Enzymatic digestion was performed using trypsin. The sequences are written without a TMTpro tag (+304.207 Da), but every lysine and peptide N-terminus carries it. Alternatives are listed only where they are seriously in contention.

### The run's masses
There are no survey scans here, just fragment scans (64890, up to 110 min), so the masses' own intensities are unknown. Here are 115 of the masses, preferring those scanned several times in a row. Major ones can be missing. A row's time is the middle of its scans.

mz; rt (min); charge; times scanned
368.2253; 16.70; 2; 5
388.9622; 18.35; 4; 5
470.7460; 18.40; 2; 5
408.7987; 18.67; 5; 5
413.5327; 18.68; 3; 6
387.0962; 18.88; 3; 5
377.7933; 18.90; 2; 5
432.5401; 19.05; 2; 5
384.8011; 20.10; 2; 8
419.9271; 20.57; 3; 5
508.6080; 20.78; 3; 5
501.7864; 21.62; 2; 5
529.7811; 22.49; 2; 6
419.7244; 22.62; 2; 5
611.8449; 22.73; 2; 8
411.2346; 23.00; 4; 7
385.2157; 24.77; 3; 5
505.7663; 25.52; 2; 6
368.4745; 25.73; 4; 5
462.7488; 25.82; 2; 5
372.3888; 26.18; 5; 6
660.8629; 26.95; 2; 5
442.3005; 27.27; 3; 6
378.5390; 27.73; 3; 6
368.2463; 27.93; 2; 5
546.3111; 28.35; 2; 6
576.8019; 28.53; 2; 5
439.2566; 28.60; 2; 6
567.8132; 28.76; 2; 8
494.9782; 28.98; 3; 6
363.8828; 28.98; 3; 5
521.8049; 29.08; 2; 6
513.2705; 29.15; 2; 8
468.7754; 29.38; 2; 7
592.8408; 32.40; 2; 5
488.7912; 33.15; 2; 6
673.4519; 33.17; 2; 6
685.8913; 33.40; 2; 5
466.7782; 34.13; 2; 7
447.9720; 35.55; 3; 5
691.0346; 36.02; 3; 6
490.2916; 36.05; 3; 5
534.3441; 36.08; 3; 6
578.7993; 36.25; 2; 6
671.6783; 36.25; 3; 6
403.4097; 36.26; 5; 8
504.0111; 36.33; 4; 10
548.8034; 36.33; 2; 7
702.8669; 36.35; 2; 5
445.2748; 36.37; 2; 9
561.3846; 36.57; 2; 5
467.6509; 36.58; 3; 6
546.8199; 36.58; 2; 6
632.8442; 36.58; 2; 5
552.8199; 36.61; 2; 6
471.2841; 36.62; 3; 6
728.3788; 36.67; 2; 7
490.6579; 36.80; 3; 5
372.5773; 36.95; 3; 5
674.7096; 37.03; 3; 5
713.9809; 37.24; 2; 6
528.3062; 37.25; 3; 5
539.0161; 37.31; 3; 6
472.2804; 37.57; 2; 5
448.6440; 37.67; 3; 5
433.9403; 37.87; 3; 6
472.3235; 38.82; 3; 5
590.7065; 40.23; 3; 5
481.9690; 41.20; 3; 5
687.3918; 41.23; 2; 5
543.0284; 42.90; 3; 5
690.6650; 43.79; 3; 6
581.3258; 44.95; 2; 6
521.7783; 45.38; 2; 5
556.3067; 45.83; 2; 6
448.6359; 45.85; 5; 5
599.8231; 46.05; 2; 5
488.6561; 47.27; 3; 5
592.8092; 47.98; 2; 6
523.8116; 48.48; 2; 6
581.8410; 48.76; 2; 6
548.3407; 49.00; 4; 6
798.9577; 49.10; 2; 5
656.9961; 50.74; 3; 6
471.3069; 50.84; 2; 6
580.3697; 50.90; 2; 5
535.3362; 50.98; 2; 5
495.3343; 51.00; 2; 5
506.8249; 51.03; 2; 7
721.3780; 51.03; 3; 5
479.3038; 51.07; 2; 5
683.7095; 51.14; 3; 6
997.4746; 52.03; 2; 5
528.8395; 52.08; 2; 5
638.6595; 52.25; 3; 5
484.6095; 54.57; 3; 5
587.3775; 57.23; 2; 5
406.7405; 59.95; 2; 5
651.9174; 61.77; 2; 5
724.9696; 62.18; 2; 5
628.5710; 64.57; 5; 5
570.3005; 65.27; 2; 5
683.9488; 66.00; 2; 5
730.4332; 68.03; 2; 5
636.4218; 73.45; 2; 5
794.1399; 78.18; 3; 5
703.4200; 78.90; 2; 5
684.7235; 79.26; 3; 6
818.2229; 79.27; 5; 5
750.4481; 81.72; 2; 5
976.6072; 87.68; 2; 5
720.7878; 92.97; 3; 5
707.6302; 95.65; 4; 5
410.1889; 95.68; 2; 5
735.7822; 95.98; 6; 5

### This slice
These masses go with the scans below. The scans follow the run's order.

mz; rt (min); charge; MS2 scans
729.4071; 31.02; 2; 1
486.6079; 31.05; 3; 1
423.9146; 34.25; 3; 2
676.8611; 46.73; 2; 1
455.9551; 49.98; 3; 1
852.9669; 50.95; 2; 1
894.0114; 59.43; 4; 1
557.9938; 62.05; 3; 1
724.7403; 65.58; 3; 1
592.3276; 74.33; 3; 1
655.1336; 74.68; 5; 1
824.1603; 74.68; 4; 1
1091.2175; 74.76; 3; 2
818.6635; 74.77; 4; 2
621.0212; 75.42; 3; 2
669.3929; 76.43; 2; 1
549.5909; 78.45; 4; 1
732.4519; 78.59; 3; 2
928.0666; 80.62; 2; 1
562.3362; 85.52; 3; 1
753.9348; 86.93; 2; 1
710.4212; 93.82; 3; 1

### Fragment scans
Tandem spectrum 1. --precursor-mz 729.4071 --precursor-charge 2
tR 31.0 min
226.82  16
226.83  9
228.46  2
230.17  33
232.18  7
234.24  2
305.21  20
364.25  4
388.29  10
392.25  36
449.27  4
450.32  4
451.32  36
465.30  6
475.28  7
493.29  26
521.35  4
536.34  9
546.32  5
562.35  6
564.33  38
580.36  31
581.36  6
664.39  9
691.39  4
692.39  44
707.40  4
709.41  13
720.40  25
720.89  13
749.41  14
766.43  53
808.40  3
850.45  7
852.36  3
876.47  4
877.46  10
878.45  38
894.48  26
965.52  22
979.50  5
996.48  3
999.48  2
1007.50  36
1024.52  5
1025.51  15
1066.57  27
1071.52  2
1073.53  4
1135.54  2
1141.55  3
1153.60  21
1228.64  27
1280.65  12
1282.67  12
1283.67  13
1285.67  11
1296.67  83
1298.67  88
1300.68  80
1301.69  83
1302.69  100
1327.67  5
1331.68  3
Best hit: STAQGEEK
Conf.: 0.99
Marked peaks: 305.21 = tag ion | 364.25 = a1 | 392.25 = b1 | 451.32 = y1 | 465.30 = a2 | 475.28 = b2-H2O | 493.29 = b2 | 536.34 = a3 | 546.32 = b3-H2O | 562.35 = y2-H2O | 564.33 = b3 | 580.36 = y2 | 664.39 = a4 | 691.39 = y3-H2O | 692.39 = b4 | 709.41 = y3 | 720.40 = precursor-H2O++ | 720.89 = precursor-NH3++ | 749.41 = b5 | 766.43 = y4 | 850.45 = a6 | 876.47 = y5-H2O | 877.46 = y5-NH3 | 878.45 = b6 | 894.48 = y5 | 965.52 = y6 | 979.50 = a7 | 1007.50 = b7 | 1066.57 = y7

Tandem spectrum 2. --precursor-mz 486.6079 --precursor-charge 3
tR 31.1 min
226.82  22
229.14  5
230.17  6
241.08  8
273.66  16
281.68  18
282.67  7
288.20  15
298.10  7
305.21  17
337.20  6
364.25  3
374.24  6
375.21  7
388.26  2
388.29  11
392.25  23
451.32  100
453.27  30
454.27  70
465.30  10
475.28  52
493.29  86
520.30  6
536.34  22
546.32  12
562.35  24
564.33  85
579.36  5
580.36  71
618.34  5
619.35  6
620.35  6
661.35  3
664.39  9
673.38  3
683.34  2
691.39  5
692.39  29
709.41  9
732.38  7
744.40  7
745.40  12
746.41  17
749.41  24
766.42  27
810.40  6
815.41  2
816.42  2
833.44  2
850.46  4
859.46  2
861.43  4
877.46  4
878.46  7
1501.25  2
Same neutral mass as scan 1, at another charge and at about the same time. The peaks in common include scan 1's b3, b4, b5, b6, y1, y2, y3 and y4.
Best hit: STAQGEEK
Conf.: 0.99
Marked peaks: 281.68 = y2-H2O++ | 305.21 = tag ion | 364.25 = a1 | 392.25 = b1 | 451.32 = y1 | 465.30 = a2 | 475.28 = b2-H2O | 493.29 = b2 | 536.34 = a3 | 546.32 = b3-H2O | 562.35 = y2-H2O | 564.33 = b3 | 580.36 = y2 | 664.39 = a4 | 691.39 = y3-H2O | 692.39 = b4 | 709.41 = y3 | 732.38 = b5-NH3 | 749.41 = b5 | 766.42 = y4 | 850.46 = a6 | 861.43 = b6-NH3 | 877.46 = y5-NH3 | 878.46 = b6

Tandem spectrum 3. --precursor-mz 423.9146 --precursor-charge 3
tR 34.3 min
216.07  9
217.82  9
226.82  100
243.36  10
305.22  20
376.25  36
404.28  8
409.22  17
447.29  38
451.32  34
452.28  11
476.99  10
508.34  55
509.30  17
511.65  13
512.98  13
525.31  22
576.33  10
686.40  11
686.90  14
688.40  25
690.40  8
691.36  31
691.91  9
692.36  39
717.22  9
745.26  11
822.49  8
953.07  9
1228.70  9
Best hit: AAEDAGK
Conf.: 0.99
Marked peaks: 305.22 = tag ion | 376.25 = b1 | 447.29 = b2 | 451.32 = y1 | 508.34 = y2 | 576.33 = b3 | 691.36 = b4

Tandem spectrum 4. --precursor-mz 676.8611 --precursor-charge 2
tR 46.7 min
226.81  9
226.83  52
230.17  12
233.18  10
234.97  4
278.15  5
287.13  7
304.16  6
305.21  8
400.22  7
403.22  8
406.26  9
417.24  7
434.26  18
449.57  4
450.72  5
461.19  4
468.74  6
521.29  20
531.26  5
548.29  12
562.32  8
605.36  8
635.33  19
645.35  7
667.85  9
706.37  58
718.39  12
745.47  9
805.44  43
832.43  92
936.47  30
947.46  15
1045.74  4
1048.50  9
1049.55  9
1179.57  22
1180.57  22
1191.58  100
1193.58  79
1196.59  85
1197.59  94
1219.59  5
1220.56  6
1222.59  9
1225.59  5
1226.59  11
Best hit: TDNAVMIER
Conf.: 0.99
Marked peaks: 287.13 = y2-NH3 | 304.16 = y2 | 305.21 = tag ion | 400.22 = y3-NH3 | 406.26 = b1 | 417.24 = y3 | 521.29 = b2 | 531.26 = y4-NH3 | 548.29 = y4 | 635.33 = b3 | 667.85 = precursor-H2O++ | 706.37 = b4 | 718.39 = y6 | 805.44 = b5 | 832.43 = y7 | 936.47 = b6 | 947.46 = y8 | 1049.55 = b7

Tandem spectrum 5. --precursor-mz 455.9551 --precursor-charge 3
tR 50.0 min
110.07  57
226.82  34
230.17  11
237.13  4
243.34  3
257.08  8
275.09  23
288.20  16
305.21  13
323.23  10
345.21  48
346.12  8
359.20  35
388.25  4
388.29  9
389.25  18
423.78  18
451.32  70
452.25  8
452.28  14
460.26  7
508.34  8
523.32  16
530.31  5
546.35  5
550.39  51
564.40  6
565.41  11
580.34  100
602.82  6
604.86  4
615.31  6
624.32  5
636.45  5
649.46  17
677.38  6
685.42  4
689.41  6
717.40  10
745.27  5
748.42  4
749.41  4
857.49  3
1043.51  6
Best hit: FAGHVVK
Conf.: 0.99
Marked peaks: 110.07 = H immonium | 237.13 = int(HV) | 305.21 = tag ion | 359.20 = b4++ | 451.32 = y1 | 452.28 = b1 | 523.32 = b2 | 550.39 = y2 | 580.34 = b3 | 649.46 = y3 | 689.41 = a4 | 717.40 = b4

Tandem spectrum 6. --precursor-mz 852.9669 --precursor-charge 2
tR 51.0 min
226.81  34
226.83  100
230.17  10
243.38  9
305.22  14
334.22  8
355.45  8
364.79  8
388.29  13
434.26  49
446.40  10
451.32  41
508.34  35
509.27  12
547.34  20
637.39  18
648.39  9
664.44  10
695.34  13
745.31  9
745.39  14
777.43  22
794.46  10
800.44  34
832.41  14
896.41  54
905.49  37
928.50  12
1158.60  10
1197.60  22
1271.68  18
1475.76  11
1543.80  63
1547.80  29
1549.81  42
Best hit: EITEQYEGK
Conf.: 0.99
Marked peaks: 305.22 = tag ion | 434.26 = b1 | 451.32 = y1 | 508.34 = y2 | 547.34 = b2 | 637.39 = y3 | 648.39 = b3 | 777.43 = b4 | 800.44 = y4 | 905.49 = b5 | 928.50 = y5 | 1158.60 = y7 | 1197.60 = b7 | 1271.68 = y8

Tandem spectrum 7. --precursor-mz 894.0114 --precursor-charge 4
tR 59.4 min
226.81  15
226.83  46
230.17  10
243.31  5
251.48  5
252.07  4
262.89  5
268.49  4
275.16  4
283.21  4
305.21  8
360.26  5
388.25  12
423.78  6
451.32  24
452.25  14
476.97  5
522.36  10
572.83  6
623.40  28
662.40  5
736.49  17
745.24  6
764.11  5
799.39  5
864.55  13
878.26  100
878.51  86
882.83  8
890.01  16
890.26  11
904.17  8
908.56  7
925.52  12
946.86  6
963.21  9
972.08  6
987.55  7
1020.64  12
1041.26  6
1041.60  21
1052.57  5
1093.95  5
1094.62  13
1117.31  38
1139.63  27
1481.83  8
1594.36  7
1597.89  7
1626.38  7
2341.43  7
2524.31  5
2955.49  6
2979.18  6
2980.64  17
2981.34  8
Best hit: M[+15.9949]PYKGSVENGAYKAQGVQLTAK
Conf.: 0.90
Marked peaks: 305.21 = tag ion | 423.78 = y5-H2O++ | 451.32 = y1 | 452.25 = b1 | 522.36 = y2 | 572.83 = b4++ | 623.40 = y3 | 736.49 = y4 | 864.55 = y5 | 972.08 = y13++ | 1020.64 = y7 | 1041.26 = y21+++ | 1041.60 = y21+++ isotope

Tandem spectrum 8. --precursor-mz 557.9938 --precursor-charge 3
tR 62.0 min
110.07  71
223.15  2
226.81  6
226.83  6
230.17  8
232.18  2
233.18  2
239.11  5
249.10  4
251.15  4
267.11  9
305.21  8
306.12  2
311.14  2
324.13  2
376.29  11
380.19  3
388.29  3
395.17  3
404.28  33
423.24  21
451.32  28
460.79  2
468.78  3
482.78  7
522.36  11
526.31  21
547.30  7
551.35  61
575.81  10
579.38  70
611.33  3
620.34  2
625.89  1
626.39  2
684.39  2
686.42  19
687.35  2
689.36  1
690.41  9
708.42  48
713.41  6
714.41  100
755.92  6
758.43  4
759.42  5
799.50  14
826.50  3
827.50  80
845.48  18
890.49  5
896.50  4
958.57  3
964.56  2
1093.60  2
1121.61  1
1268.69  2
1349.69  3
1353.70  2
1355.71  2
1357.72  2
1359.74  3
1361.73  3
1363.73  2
Best hit: VFYLHEGAK
Conf.: 0.99
Marked peaks: 110.07 = H immonium | 223.15 = int(LH-CO) | 239.11 = int(HE-CO) | 249.10 = int(HE-H2O) | 251.15 = int(LH) | 267.11 = int(HE) | 305.21 = tag ion | 306.12 = int(HEG-H2O) | 311.14 = int(FY) | 324.13 = int(HEG) | 376.29 = a1 | 380.19 = int(LHE) | 395.17 = int(HEGA) | 404.28 = b1 | 423.24 = y5++ | 451.32 = y1 | 482.78 = b5++ | 522.36 = y2 | 547.30 = b6++ | 551.35 = b2 | 575.81 = b7++ | 579.38 = y3 | 611.33 = b8++ | 686.42 = a3 | 690.41 = y4-H2O | 708.42 = y4 | 714.41 = b3 | 799.50 = a4 | 827.50 = b4 | 845.48 = y5 | 958.57 = y6 | 964.56 = b5 | 1093.60 = b6 | 1268.69 = y8

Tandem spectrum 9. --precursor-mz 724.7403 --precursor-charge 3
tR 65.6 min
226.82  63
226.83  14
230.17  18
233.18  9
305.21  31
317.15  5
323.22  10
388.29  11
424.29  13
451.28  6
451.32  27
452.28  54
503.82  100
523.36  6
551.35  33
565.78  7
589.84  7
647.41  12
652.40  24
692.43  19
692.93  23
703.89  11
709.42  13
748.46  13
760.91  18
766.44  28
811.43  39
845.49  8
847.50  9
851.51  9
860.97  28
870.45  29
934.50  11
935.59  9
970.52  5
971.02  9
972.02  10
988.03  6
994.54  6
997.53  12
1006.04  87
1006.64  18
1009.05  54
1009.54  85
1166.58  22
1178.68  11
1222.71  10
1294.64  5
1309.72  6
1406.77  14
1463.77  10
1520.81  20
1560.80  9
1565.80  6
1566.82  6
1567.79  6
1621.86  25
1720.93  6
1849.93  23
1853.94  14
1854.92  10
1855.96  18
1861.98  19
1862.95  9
Best hit: FVTGGPMGDAGLTGRK
Conf.: 0.99
Marked peaks: 305.21 = tag ion | 424.29 = a1 | 451.32 = y1 | 452.28 = b1 | 503.82 = y7++ | 523.36 = a2 | 551.35 = b2 | 589.84 = y9++ | 647.41 = y3-NH3 | 652.40 = b3 | 703.89 = y11++ | 709.42 = b4 | 748.46 = y4-NH3 | 760.91 = y13++ | 766.44 = b5 | 811.43 = y14++ | 845.49 = b6-H2O | 860.97 = y15++ | 935.59 = y6 | 994.54 = b7 | 1006.64 = y7 | 1166.58 = b9 | 1178.68 = y9 | 1294.64 = b11 | 1309.72 = y10 | 1406.77 = y11 | 1520.81 = y13 | 1565.80 = b14 | 1621.86 = y14 | 1720.93 = y15

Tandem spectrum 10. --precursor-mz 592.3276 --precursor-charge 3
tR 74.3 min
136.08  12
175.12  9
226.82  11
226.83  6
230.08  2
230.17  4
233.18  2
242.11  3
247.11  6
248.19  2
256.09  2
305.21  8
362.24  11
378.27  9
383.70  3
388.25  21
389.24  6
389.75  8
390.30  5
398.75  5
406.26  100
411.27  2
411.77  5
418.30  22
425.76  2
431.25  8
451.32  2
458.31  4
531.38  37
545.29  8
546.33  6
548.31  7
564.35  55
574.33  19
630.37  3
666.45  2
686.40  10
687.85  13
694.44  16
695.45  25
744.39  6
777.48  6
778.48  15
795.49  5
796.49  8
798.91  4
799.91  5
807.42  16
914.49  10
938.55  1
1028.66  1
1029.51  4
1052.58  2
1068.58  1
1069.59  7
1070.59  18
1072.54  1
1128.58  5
Best hit: WRVDNNPMGLLR
Conf.: 0.90
Marked peaks: 175.12 = y1 | 305.21 = tag ion | 431.25 = b4++ | 458.31 = y4 | 545.29 = b6++ | 630.37 = b2-NH3 | 686.40 = y6 | 687.85 = b9++ | 744.39 = b10++ | 914.49 = y8 | 1029.51 = y9 | 1072.54 = b6-NH3 | 1128.58 = y10

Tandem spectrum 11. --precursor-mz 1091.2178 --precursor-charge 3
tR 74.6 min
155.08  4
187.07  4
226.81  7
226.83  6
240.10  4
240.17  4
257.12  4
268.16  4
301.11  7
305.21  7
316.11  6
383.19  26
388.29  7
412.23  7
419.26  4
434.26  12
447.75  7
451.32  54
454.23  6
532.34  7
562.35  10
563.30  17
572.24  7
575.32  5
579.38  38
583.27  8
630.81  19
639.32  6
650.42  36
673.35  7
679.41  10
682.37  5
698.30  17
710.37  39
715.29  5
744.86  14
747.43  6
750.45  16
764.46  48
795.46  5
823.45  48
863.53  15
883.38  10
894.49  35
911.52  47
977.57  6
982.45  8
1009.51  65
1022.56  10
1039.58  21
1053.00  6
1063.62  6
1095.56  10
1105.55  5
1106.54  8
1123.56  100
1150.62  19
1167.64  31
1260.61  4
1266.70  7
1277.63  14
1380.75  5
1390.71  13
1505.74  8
Best hit: EEFLADNPGIDAEDANVQQFNAQK
Conf.: 0.99
Marked peaks: 155.08 = int(PG) | 187.07 = int(AD) | 257.12 = int(QQ) | 268.16 = int(PGI) | 301.11 = int(ADN) | 305.21 = tag ion | 316.11 = int(DAE) | 383.19 = int(PGID) | 434.26 = b1 | 451.32 = y1 | 454.23 = int(PGIDA) | 562.35 = y2-NH3 | 563.30 = b2 | 579.38 = y2 | 583.27 = int(PGIDAE) | 650.42 = y3 | 682.37 = a3 | 710.37 = b3 | 747.43 = y4-NH3 | 764.46 = y4 | 795.46 = a4 | 823.45 = b4 | 894.49 = b5 | 911.52 = y5 | 1009.51 = b6 | 1022.56 = y6-NH3 | 1039.58 = y6 | 1095.56 = a7 | 1105.55 = b7-H2O | 1106.54 = b7-NH3 | 1123.56 = b7 | 1150.62 = y7-NH3 | 1167.64 = y7 | 1260.61 = b9-NH3 | 1266.70 = y8 | 1277.63 = b9 | 1380.75 = y9 | 1390.71 = b10 | 1505.74 = b11

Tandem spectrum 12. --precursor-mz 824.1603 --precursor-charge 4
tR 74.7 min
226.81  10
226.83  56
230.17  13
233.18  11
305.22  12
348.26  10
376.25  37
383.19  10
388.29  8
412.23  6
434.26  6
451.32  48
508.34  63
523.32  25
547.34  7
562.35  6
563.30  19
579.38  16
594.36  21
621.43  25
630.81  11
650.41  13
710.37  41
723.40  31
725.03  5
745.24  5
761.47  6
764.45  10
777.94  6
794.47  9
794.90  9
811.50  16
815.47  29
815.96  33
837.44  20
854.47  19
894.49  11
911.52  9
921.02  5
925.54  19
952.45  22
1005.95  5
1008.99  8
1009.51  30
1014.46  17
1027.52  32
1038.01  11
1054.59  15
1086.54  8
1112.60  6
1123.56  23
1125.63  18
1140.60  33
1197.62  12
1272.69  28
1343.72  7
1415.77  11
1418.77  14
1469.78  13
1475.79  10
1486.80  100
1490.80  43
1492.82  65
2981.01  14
Relative to scan 11, this peptide measures about 21.98 Da heavier. The peaks in common include scan 11's b5, b6, b7, y1, y2, y3, y4 and y5.
Best hit: EEFLADNPGIDAEDANVQQFNAQK + a sodium ion in place of a proton (+21.982 Da) (site open)
Conf.: 0.90
Marked peaks: 305.22 = tag ion | 383.19 = int(PGID) | 434.26 = b1 | 451.32 = y1 | 562.35 = y2-NH3 | 563.30 = b2 | 579.38 = y2 | 650.41 = y3 | 710.37 = b3 | 764.45 = y4 | 794.90 = y11++ | 894.49 = b5 | 911.52 = y5 | 952.45 = y14++ | 1008.99 = y15++ | 1009.51 = b6 | 1123.56 = b7

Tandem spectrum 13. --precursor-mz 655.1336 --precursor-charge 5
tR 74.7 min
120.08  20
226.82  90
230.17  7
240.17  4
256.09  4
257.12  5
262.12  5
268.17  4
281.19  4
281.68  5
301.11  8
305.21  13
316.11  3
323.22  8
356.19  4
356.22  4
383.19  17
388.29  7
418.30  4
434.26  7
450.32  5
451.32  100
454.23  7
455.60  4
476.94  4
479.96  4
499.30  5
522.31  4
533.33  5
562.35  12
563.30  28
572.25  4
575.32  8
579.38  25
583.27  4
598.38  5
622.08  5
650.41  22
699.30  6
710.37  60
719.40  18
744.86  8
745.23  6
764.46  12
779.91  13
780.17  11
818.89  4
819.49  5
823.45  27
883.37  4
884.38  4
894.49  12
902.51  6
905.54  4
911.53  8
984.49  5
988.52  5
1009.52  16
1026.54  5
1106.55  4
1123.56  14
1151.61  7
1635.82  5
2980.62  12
Same neutral mass as scan 11, in a different charge state and at about the same time. Recurring here: that scan's b5, b6, b7, y1, y2, y3, y4 and y5.
Best hit: EEFLADNPGIDAEDANVQQFNAQK
Conf.: 0.99
Marked peaks: 120.08 = F immonium | 257.12 = int(QQ) | 262.12 = int(FN) | 268.17 = int(PGI) | 281.68 = y2-NH3++ | 301.11 = int(ADN) | 305.21 = tag ion | 316.11 = int(DAE) | 356.19 = int(VQQ) | 383.19 = int(PGID) | 434.26 = b1 | 451.32 = y1 | 454.23 = int(PGIDA) | 562.35 = y2-NH3 | 563.30 = b2 | 579.38 = y2 | 583.27 = int(PGIDAE) | 650.41 = y3 | 710.37 = b3 | 764.46 = y4 | 823.45 = b4 | 894.49 = b5 | 911.53 = y5 | 1009.52 = b6 | 1123.56 = b7

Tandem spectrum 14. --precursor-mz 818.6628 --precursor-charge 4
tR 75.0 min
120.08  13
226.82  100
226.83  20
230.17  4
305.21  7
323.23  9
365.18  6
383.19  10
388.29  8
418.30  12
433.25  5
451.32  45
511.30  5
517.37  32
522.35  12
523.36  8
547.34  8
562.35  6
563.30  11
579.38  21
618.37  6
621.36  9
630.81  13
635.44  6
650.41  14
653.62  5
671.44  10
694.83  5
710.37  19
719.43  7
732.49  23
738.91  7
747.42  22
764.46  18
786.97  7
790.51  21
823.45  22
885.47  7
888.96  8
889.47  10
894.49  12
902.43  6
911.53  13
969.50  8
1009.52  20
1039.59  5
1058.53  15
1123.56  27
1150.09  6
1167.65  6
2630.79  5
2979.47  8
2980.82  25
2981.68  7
The same neutral mass as scan 11, at another charge and at about the same time. The peaks in common include that scan's b7, y1, y2, y3, y4, y5, y6 and y7.
Best hit: EEFLADNPGIDAEDANVQQFNAQK
Conf.: 0.99
Marked peaks: 120.08 = F immonium | 305.21 = tag ion | 383.19 = int(PGID) | 451.32 = y1 | 562.35 = y2-NH3 | 563.30 = b2 | 579.38 = y2 | 650.41 = y3 | 710.37 = b3 | 764.46 = y4 | 823.45 = b4 | 894.49 = b5 | 911.53 = y5 | 1009.52 = b6 | 1039.59 = y6 | 1123.56 = b7 | 1167.65 = y7

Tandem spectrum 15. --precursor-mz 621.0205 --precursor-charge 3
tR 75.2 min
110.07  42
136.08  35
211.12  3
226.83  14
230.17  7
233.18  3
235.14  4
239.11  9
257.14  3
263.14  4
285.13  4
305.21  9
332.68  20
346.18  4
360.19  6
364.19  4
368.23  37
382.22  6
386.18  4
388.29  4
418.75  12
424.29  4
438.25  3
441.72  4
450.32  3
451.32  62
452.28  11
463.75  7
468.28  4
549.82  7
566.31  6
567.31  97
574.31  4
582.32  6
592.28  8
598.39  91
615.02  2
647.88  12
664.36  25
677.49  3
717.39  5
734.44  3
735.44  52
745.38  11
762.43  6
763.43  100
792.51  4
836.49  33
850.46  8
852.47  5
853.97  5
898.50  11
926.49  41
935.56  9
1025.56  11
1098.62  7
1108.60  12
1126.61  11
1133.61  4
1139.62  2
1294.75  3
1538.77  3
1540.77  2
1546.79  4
Best hit: FDPVYVTHFK
Conf.: 0.99
Marked peaks: 110.07 = H immonium | 136.08 = Y immonium | 211.12 = int(TH-CO) | 235.14 = int(VY-CO) | 239.11 = int(TH) | 257.14 = int(HF-CO) | 263.14 = int(VY) | 285.13 = int(HF) | 305.21 = tag ion | 346.18 = int(YVT-H2O) | 360.19 = int(PVY) | 364.19 = int(YVT) | 368.23 = y3++ | 386.18 = int(THF) | 418.75 = y4++ | 424.29 = a1 | 451.32 = y1 | 452.28 = b1 | 468.28 = y5++ | 549.82 = y6++ | 567.31 = b2 | 598.39 = y2 | 615.02 = precursor-H2O+++ | 647.88 = y8++ | 664.36 = b3 | 735.44 = y3 | 763.43 = b4 | 836.49 = y4 | 898.50 = a5 | 926.49 = b5 | 935.56 = y5 | 1025.56 = b6 | 1098.62 = y6 | 1108.60 = b7-H2O | 1126.61 = b7 | 1294.75 = y8

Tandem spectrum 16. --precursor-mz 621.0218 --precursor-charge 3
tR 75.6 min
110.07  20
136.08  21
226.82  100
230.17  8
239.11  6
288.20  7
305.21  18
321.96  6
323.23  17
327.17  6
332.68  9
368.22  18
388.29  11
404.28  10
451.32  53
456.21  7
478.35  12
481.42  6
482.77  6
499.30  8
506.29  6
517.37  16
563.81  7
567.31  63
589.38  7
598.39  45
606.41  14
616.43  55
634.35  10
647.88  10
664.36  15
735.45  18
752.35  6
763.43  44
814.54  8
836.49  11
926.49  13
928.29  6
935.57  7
Same precursor as scan 15 and at about the same time. Recurring here: scan 15's b5, y1, y2, y3, y3++, y4, y5 and y8++.
Best hit: FDPVYVTHFK
Conf.: 0.99
Marked peaks: 110.07 = H immonium | 136.08 = Y immonium | 239.11 = int(TH) | 305.21 = tag ion | 368.22 = y3++ | 451.32 = y1 | 567.31 = b2 | 598.39 = y2 | 647.88 = y8++ | 664.36 = b3 | 735.45 = y3 | 763.43 = b4 | 836.49 = y4 | 926.49 = b5 | 935.57 = y5

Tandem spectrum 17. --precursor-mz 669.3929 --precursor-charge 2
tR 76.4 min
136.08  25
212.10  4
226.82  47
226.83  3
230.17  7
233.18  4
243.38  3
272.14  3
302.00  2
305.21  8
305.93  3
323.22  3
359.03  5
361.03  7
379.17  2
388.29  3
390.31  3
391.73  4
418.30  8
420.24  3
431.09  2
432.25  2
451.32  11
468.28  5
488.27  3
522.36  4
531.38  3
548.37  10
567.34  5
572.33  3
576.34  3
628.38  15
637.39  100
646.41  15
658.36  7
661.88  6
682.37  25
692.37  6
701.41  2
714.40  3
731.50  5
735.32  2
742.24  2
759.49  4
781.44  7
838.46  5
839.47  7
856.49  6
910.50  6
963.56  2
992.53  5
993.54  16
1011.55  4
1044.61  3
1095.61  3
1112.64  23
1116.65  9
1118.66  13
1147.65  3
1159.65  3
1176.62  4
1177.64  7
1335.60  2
Best hit: ILDIM[+15.9949]GLSR
Conf.: 0.90
Marked peaks: 305.21 = tag ion | 390.31 = a1 | 418.30 = b1 | 432.25 = y4 | 531.38 = b2 | 628.38 = y6-CH4SO | 637.39 = precursor-CH4SO++ | 646.41 = b3 | 692.37 = y6 | 731.50 = a4 | 759.49 = b4 | 856.49 = y8-CH4SO | 963.56 = b6

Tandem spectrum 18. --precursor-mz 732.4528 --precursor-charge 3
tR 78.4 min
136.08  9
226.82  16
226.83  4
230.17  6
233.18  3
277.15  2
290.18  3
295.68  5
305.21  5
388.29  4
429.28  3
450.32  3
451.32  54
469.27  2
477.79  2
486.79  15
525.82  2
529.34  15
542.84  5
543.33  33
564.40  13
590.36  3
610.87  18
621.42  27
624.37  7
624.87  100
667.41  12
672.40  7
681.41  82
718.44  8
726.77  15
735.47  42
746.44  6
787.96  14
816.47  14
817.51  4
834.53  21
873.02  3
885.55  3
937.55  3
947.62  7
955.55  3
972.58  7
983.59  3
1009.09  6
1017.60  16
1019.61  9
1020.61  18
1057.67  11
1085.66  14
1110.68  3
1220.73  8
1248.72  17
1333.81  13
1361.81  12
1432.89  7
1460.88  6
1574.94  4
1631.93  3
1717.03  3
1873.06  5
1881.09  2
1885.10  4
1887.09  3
Best hit: ERVPVSIYLVNGIK
Conf.: 0.98
Marked peaks: 136.08 = Y immonium | 277.15 = int(IY) | 295.68 = b2++ | 305.21 = tag ion | 451.32 = y1 | 477.79 = b6-H2O++ | 486.79 = b6++ | 543.33 = b7++ | 564.40 = y2 | 590.36 = b2 | 621.42 = y3 | 624.87 = b8++ | 672.40 = b3-NH3 | 681.41 = b9++ | 718.44 = y4-NH3 | 726.77 = precursor-NH3+++ | 735.47 = y4 | 787.96 = b11++ | 816.47 = b12++ | 817.51 = y5-NH3 | 834.53 = y5 | 873.02 = b13++ | 885.55 = b5 | 947.62 = y6 | 955.55 = b6-NH3 | 972.58 = b6 | 1057.67 = a7 | 1085.66 = b7 | 1110.68 = y7 | 1220.73 = a8 | 1248.72 = b8 | 1333.81 = a9 | 1361.81 = b9 | 1432.89 = a10 | 1460.88 = b10 | 1631.93 = b12

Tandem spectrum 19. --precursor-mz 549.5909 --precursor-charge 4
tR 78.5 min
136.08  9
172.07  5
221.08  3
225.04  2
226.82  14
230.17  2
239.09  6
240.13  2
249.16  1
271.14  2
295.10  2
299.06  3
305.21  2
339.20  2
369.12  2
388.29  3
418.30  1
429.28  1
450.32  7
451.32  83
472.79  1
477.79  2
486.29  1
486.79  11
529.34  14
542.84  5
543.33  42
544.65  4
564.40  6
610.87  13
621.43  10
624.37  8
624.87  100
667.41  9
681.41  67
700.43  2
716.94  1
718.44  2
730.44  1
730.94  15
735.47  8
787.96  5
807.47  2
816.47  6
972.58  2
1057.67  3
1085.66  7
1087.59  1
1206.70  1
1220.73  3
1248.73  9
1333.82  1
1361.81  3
Same neutral mass as scan 18, at another charge and at about the same time. The peaks in common include that scan's b9, b9++, b11++, b12++, y1, y2, y3 and y4.
Best hit: ERVPVSIYLVNGIK
Conf.: 0.99
Marked peaks: 136.08 = Y immonium | 172.07 = int(NG) | 271.14 = int(VNG) | 305.21 = tag ion | 451.32 = y1 | 477.79 = b6-H2O++ | 486.79 = b6++ | 543.33 = b7++ | 564.40 = y2 | 621.43 = y3 | 624.87 = b8++ | 681.41 = b9++ | 718.44 = y4-NH3 | 730.94 = b10++ | 735.47 = y4 | 787.96 = b11++ | 807.47 = b12-H2O++ | 816.47 = b12++ | 972.58 = b6 | 1057.67 = a7 | 1085.66 = b7 | 1220.73 = a8 | 1248.73 = b8 | 1333.82 = a9 | 1361.81 = b9

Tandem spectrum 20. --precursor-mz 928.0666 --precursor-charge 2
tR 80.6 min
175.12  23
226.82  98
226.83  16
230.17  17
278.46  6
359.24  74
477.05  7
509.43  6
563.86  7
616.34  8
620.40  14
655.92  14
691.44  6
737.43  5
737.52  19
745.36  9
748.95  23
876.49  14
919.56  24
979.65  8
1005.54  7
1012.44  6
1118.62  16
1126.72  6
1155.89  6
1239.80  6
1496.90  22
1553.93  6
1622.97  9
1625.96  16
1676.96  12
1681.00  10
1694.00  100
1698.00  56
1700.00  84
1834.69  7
Best hit: KLEFLAADALR
Conf.: 0.99
Marked peaks: 175.12 = y1 | 359.24 = y3 | 616.34 = y6 | 620.40 = b5++ | 655.92 = b6++ | 691.44 = b7++ | 737.52 = b1 | 748.95 = b8++ | 876.49 = y8 | 919.56 = precursor-NH3++ | 1005.54 = y9 | 1118.62 = y10 | 1126.72 = b4 | 1239.80 = b5 | 1496.90 = b8 | 1681.00 = b10

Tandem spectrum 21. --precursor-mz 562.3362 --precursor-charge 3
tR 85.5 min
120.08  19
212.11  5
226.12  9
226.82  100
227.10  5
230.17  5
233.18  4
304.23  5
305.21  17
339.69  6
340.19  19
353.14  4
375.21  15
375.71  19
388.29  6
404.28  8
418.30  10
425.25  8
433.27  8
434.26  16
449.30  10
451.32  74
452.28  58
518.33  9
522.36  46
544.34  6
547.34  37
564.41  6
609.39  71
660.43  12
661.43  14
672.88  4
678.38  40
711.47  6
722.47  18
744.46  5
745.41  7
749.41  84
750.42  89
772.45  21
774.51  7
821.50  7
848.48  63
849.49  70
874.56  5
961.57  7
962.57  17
Best hit: EIMAPLFQK
Conf.: 0.95
Marked peaks: 120.08 = F immonium | 305.21 = tag ion | 434.26 = b1 | 451.32 = y1 | 547.34 = b2 | 678.38 = b3 | 749.41 = b4
Probable second peptide in the scan: FPEAVLLSAK, 3+, precursor 561.68. Ions: 522.36 = y2 | 609.39 = y3 | 722.47 = y4 | 848.48 = b5 | 961.57 = b6

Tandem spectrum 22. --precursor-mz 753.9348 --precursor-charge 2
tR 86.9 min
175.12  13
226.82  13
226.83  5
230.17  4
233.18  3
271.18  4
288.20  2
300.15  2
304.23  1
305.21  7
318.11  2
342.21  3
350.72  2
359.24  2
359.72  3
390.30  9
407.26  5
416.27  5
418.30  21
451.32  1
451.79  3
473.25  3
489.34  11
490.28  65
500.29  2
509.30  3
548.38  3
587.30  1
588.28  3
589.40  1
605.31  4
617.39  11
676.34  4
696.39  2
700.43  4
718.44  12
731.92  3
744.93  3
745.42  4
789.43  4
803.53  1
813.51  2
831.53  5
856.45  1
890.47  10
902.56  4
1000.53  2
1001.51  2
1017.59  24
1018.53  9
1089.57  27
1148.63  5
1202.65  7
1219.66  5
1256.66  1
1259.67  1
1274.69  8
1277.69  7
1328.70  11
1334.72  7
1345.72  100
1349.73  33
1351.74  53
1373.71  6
Best hit: LAQTIADMALR
Conf.: 0.99
Marked peaks: 175.12 = y1 | 271.18 = y2-NH3 | 288.20 = y2 | 300.15 = int(IAD) | 305.21 = tag ion | 318.11 = int(ADM) | 342.21 = y3-NH3 | 359.24 = y3 | 390.30 = a1 | 418.30 = b1 | 473.25 = y4-NH3 | 489.34 = b2 | 490.28 = y4 | 587.30 = y5-H2O | 588.28 = y5-NH3 | 589.40 = a3 | 605.31 = y5 | 617.39 = b3 | 676.34 = y6 | 700.43 = b4-H2O | 718.44 = b4 | 744.93 = precursor-H2O++ | 745.42 = precursor-NH3++ | 789.43 = y7 | 803.53 = a5 | 813.51 = b5-H2O | 831.53 = b5 | 890.47 = y8 | 902.56 = b6 | 1000.53 = y9-H2O | 1001.51 = y9-NH3 | 1017.59 = b7 | 1018.53 = y9 | 1089.57 = y10 | 1148.63 = b8 | 1219.66 = b9

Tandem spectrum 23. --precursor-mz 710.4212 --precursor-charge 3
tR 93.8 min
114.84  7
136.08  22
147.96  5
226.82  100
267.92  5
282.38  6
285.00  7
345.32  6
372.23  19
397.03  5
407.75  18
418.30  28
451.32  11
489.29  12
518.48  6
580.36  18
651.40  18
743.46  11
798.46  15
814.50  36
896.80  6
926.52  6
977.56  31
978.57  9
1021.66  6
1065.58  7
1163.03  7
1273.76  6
Best hit: IPVEAYILQFAEK
Conf.: 0.99
Marked peaks: 136.08 = Y immonium | 418.30 = b1 | 451.32 = y1 | 580.36 = y2 | 651.40 = y3 | 743.46 = b4 | 798.46 = y4 | 814.50 = b5 | 926.52 = y5 | 977.56 = b6

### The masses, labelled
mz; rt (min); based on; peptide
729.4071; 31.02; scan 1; STAQGEEK
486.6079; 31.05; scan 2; STAQGEEK
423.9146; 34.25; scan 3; AAEDAGK
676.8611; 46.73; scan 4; TDNAVMIER
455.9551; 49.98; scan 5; FAGHVVK
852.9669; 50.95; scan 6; EITEQYEGK
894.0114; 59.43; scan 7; M[+15.9949]PYKGSVENGAYKAQGVQLTAK
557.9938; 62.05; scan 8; VFYLHEGAK
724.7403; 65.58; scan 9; FVTGGPMGDAGLTGRK
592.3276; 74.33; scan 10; WRVDNNPMGLLR
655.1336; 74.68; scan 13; EEFLADNPGIDAEDANVQQFNAQK
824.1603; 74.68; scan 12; EEFLADNPGIDAEDANVQQFNAQK, carrying a sodium ion in place of a proton (+21.982 Da) at an undetermined site
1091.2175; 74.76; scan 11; EEFLADNPGIDAEDANVQQFNAQK
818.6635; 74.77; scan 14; EEFLADNPGIDAEDANVQQFNAQK
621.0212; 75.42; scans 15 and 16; FDPVYVTHFK
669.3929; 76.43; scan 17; ILDIM[+15.9949]GLSR
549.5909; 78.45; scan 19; ERVPVSIYLVNGIK
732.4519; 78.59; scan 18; ERVPVSIYLVNGIK
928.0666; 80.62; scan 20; KLEFLAADALR
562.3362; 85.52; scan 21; EIMAPLFQK
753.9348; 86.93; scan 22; LAQTIADMALR
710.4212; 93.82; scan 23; IPVEAYILQFAEK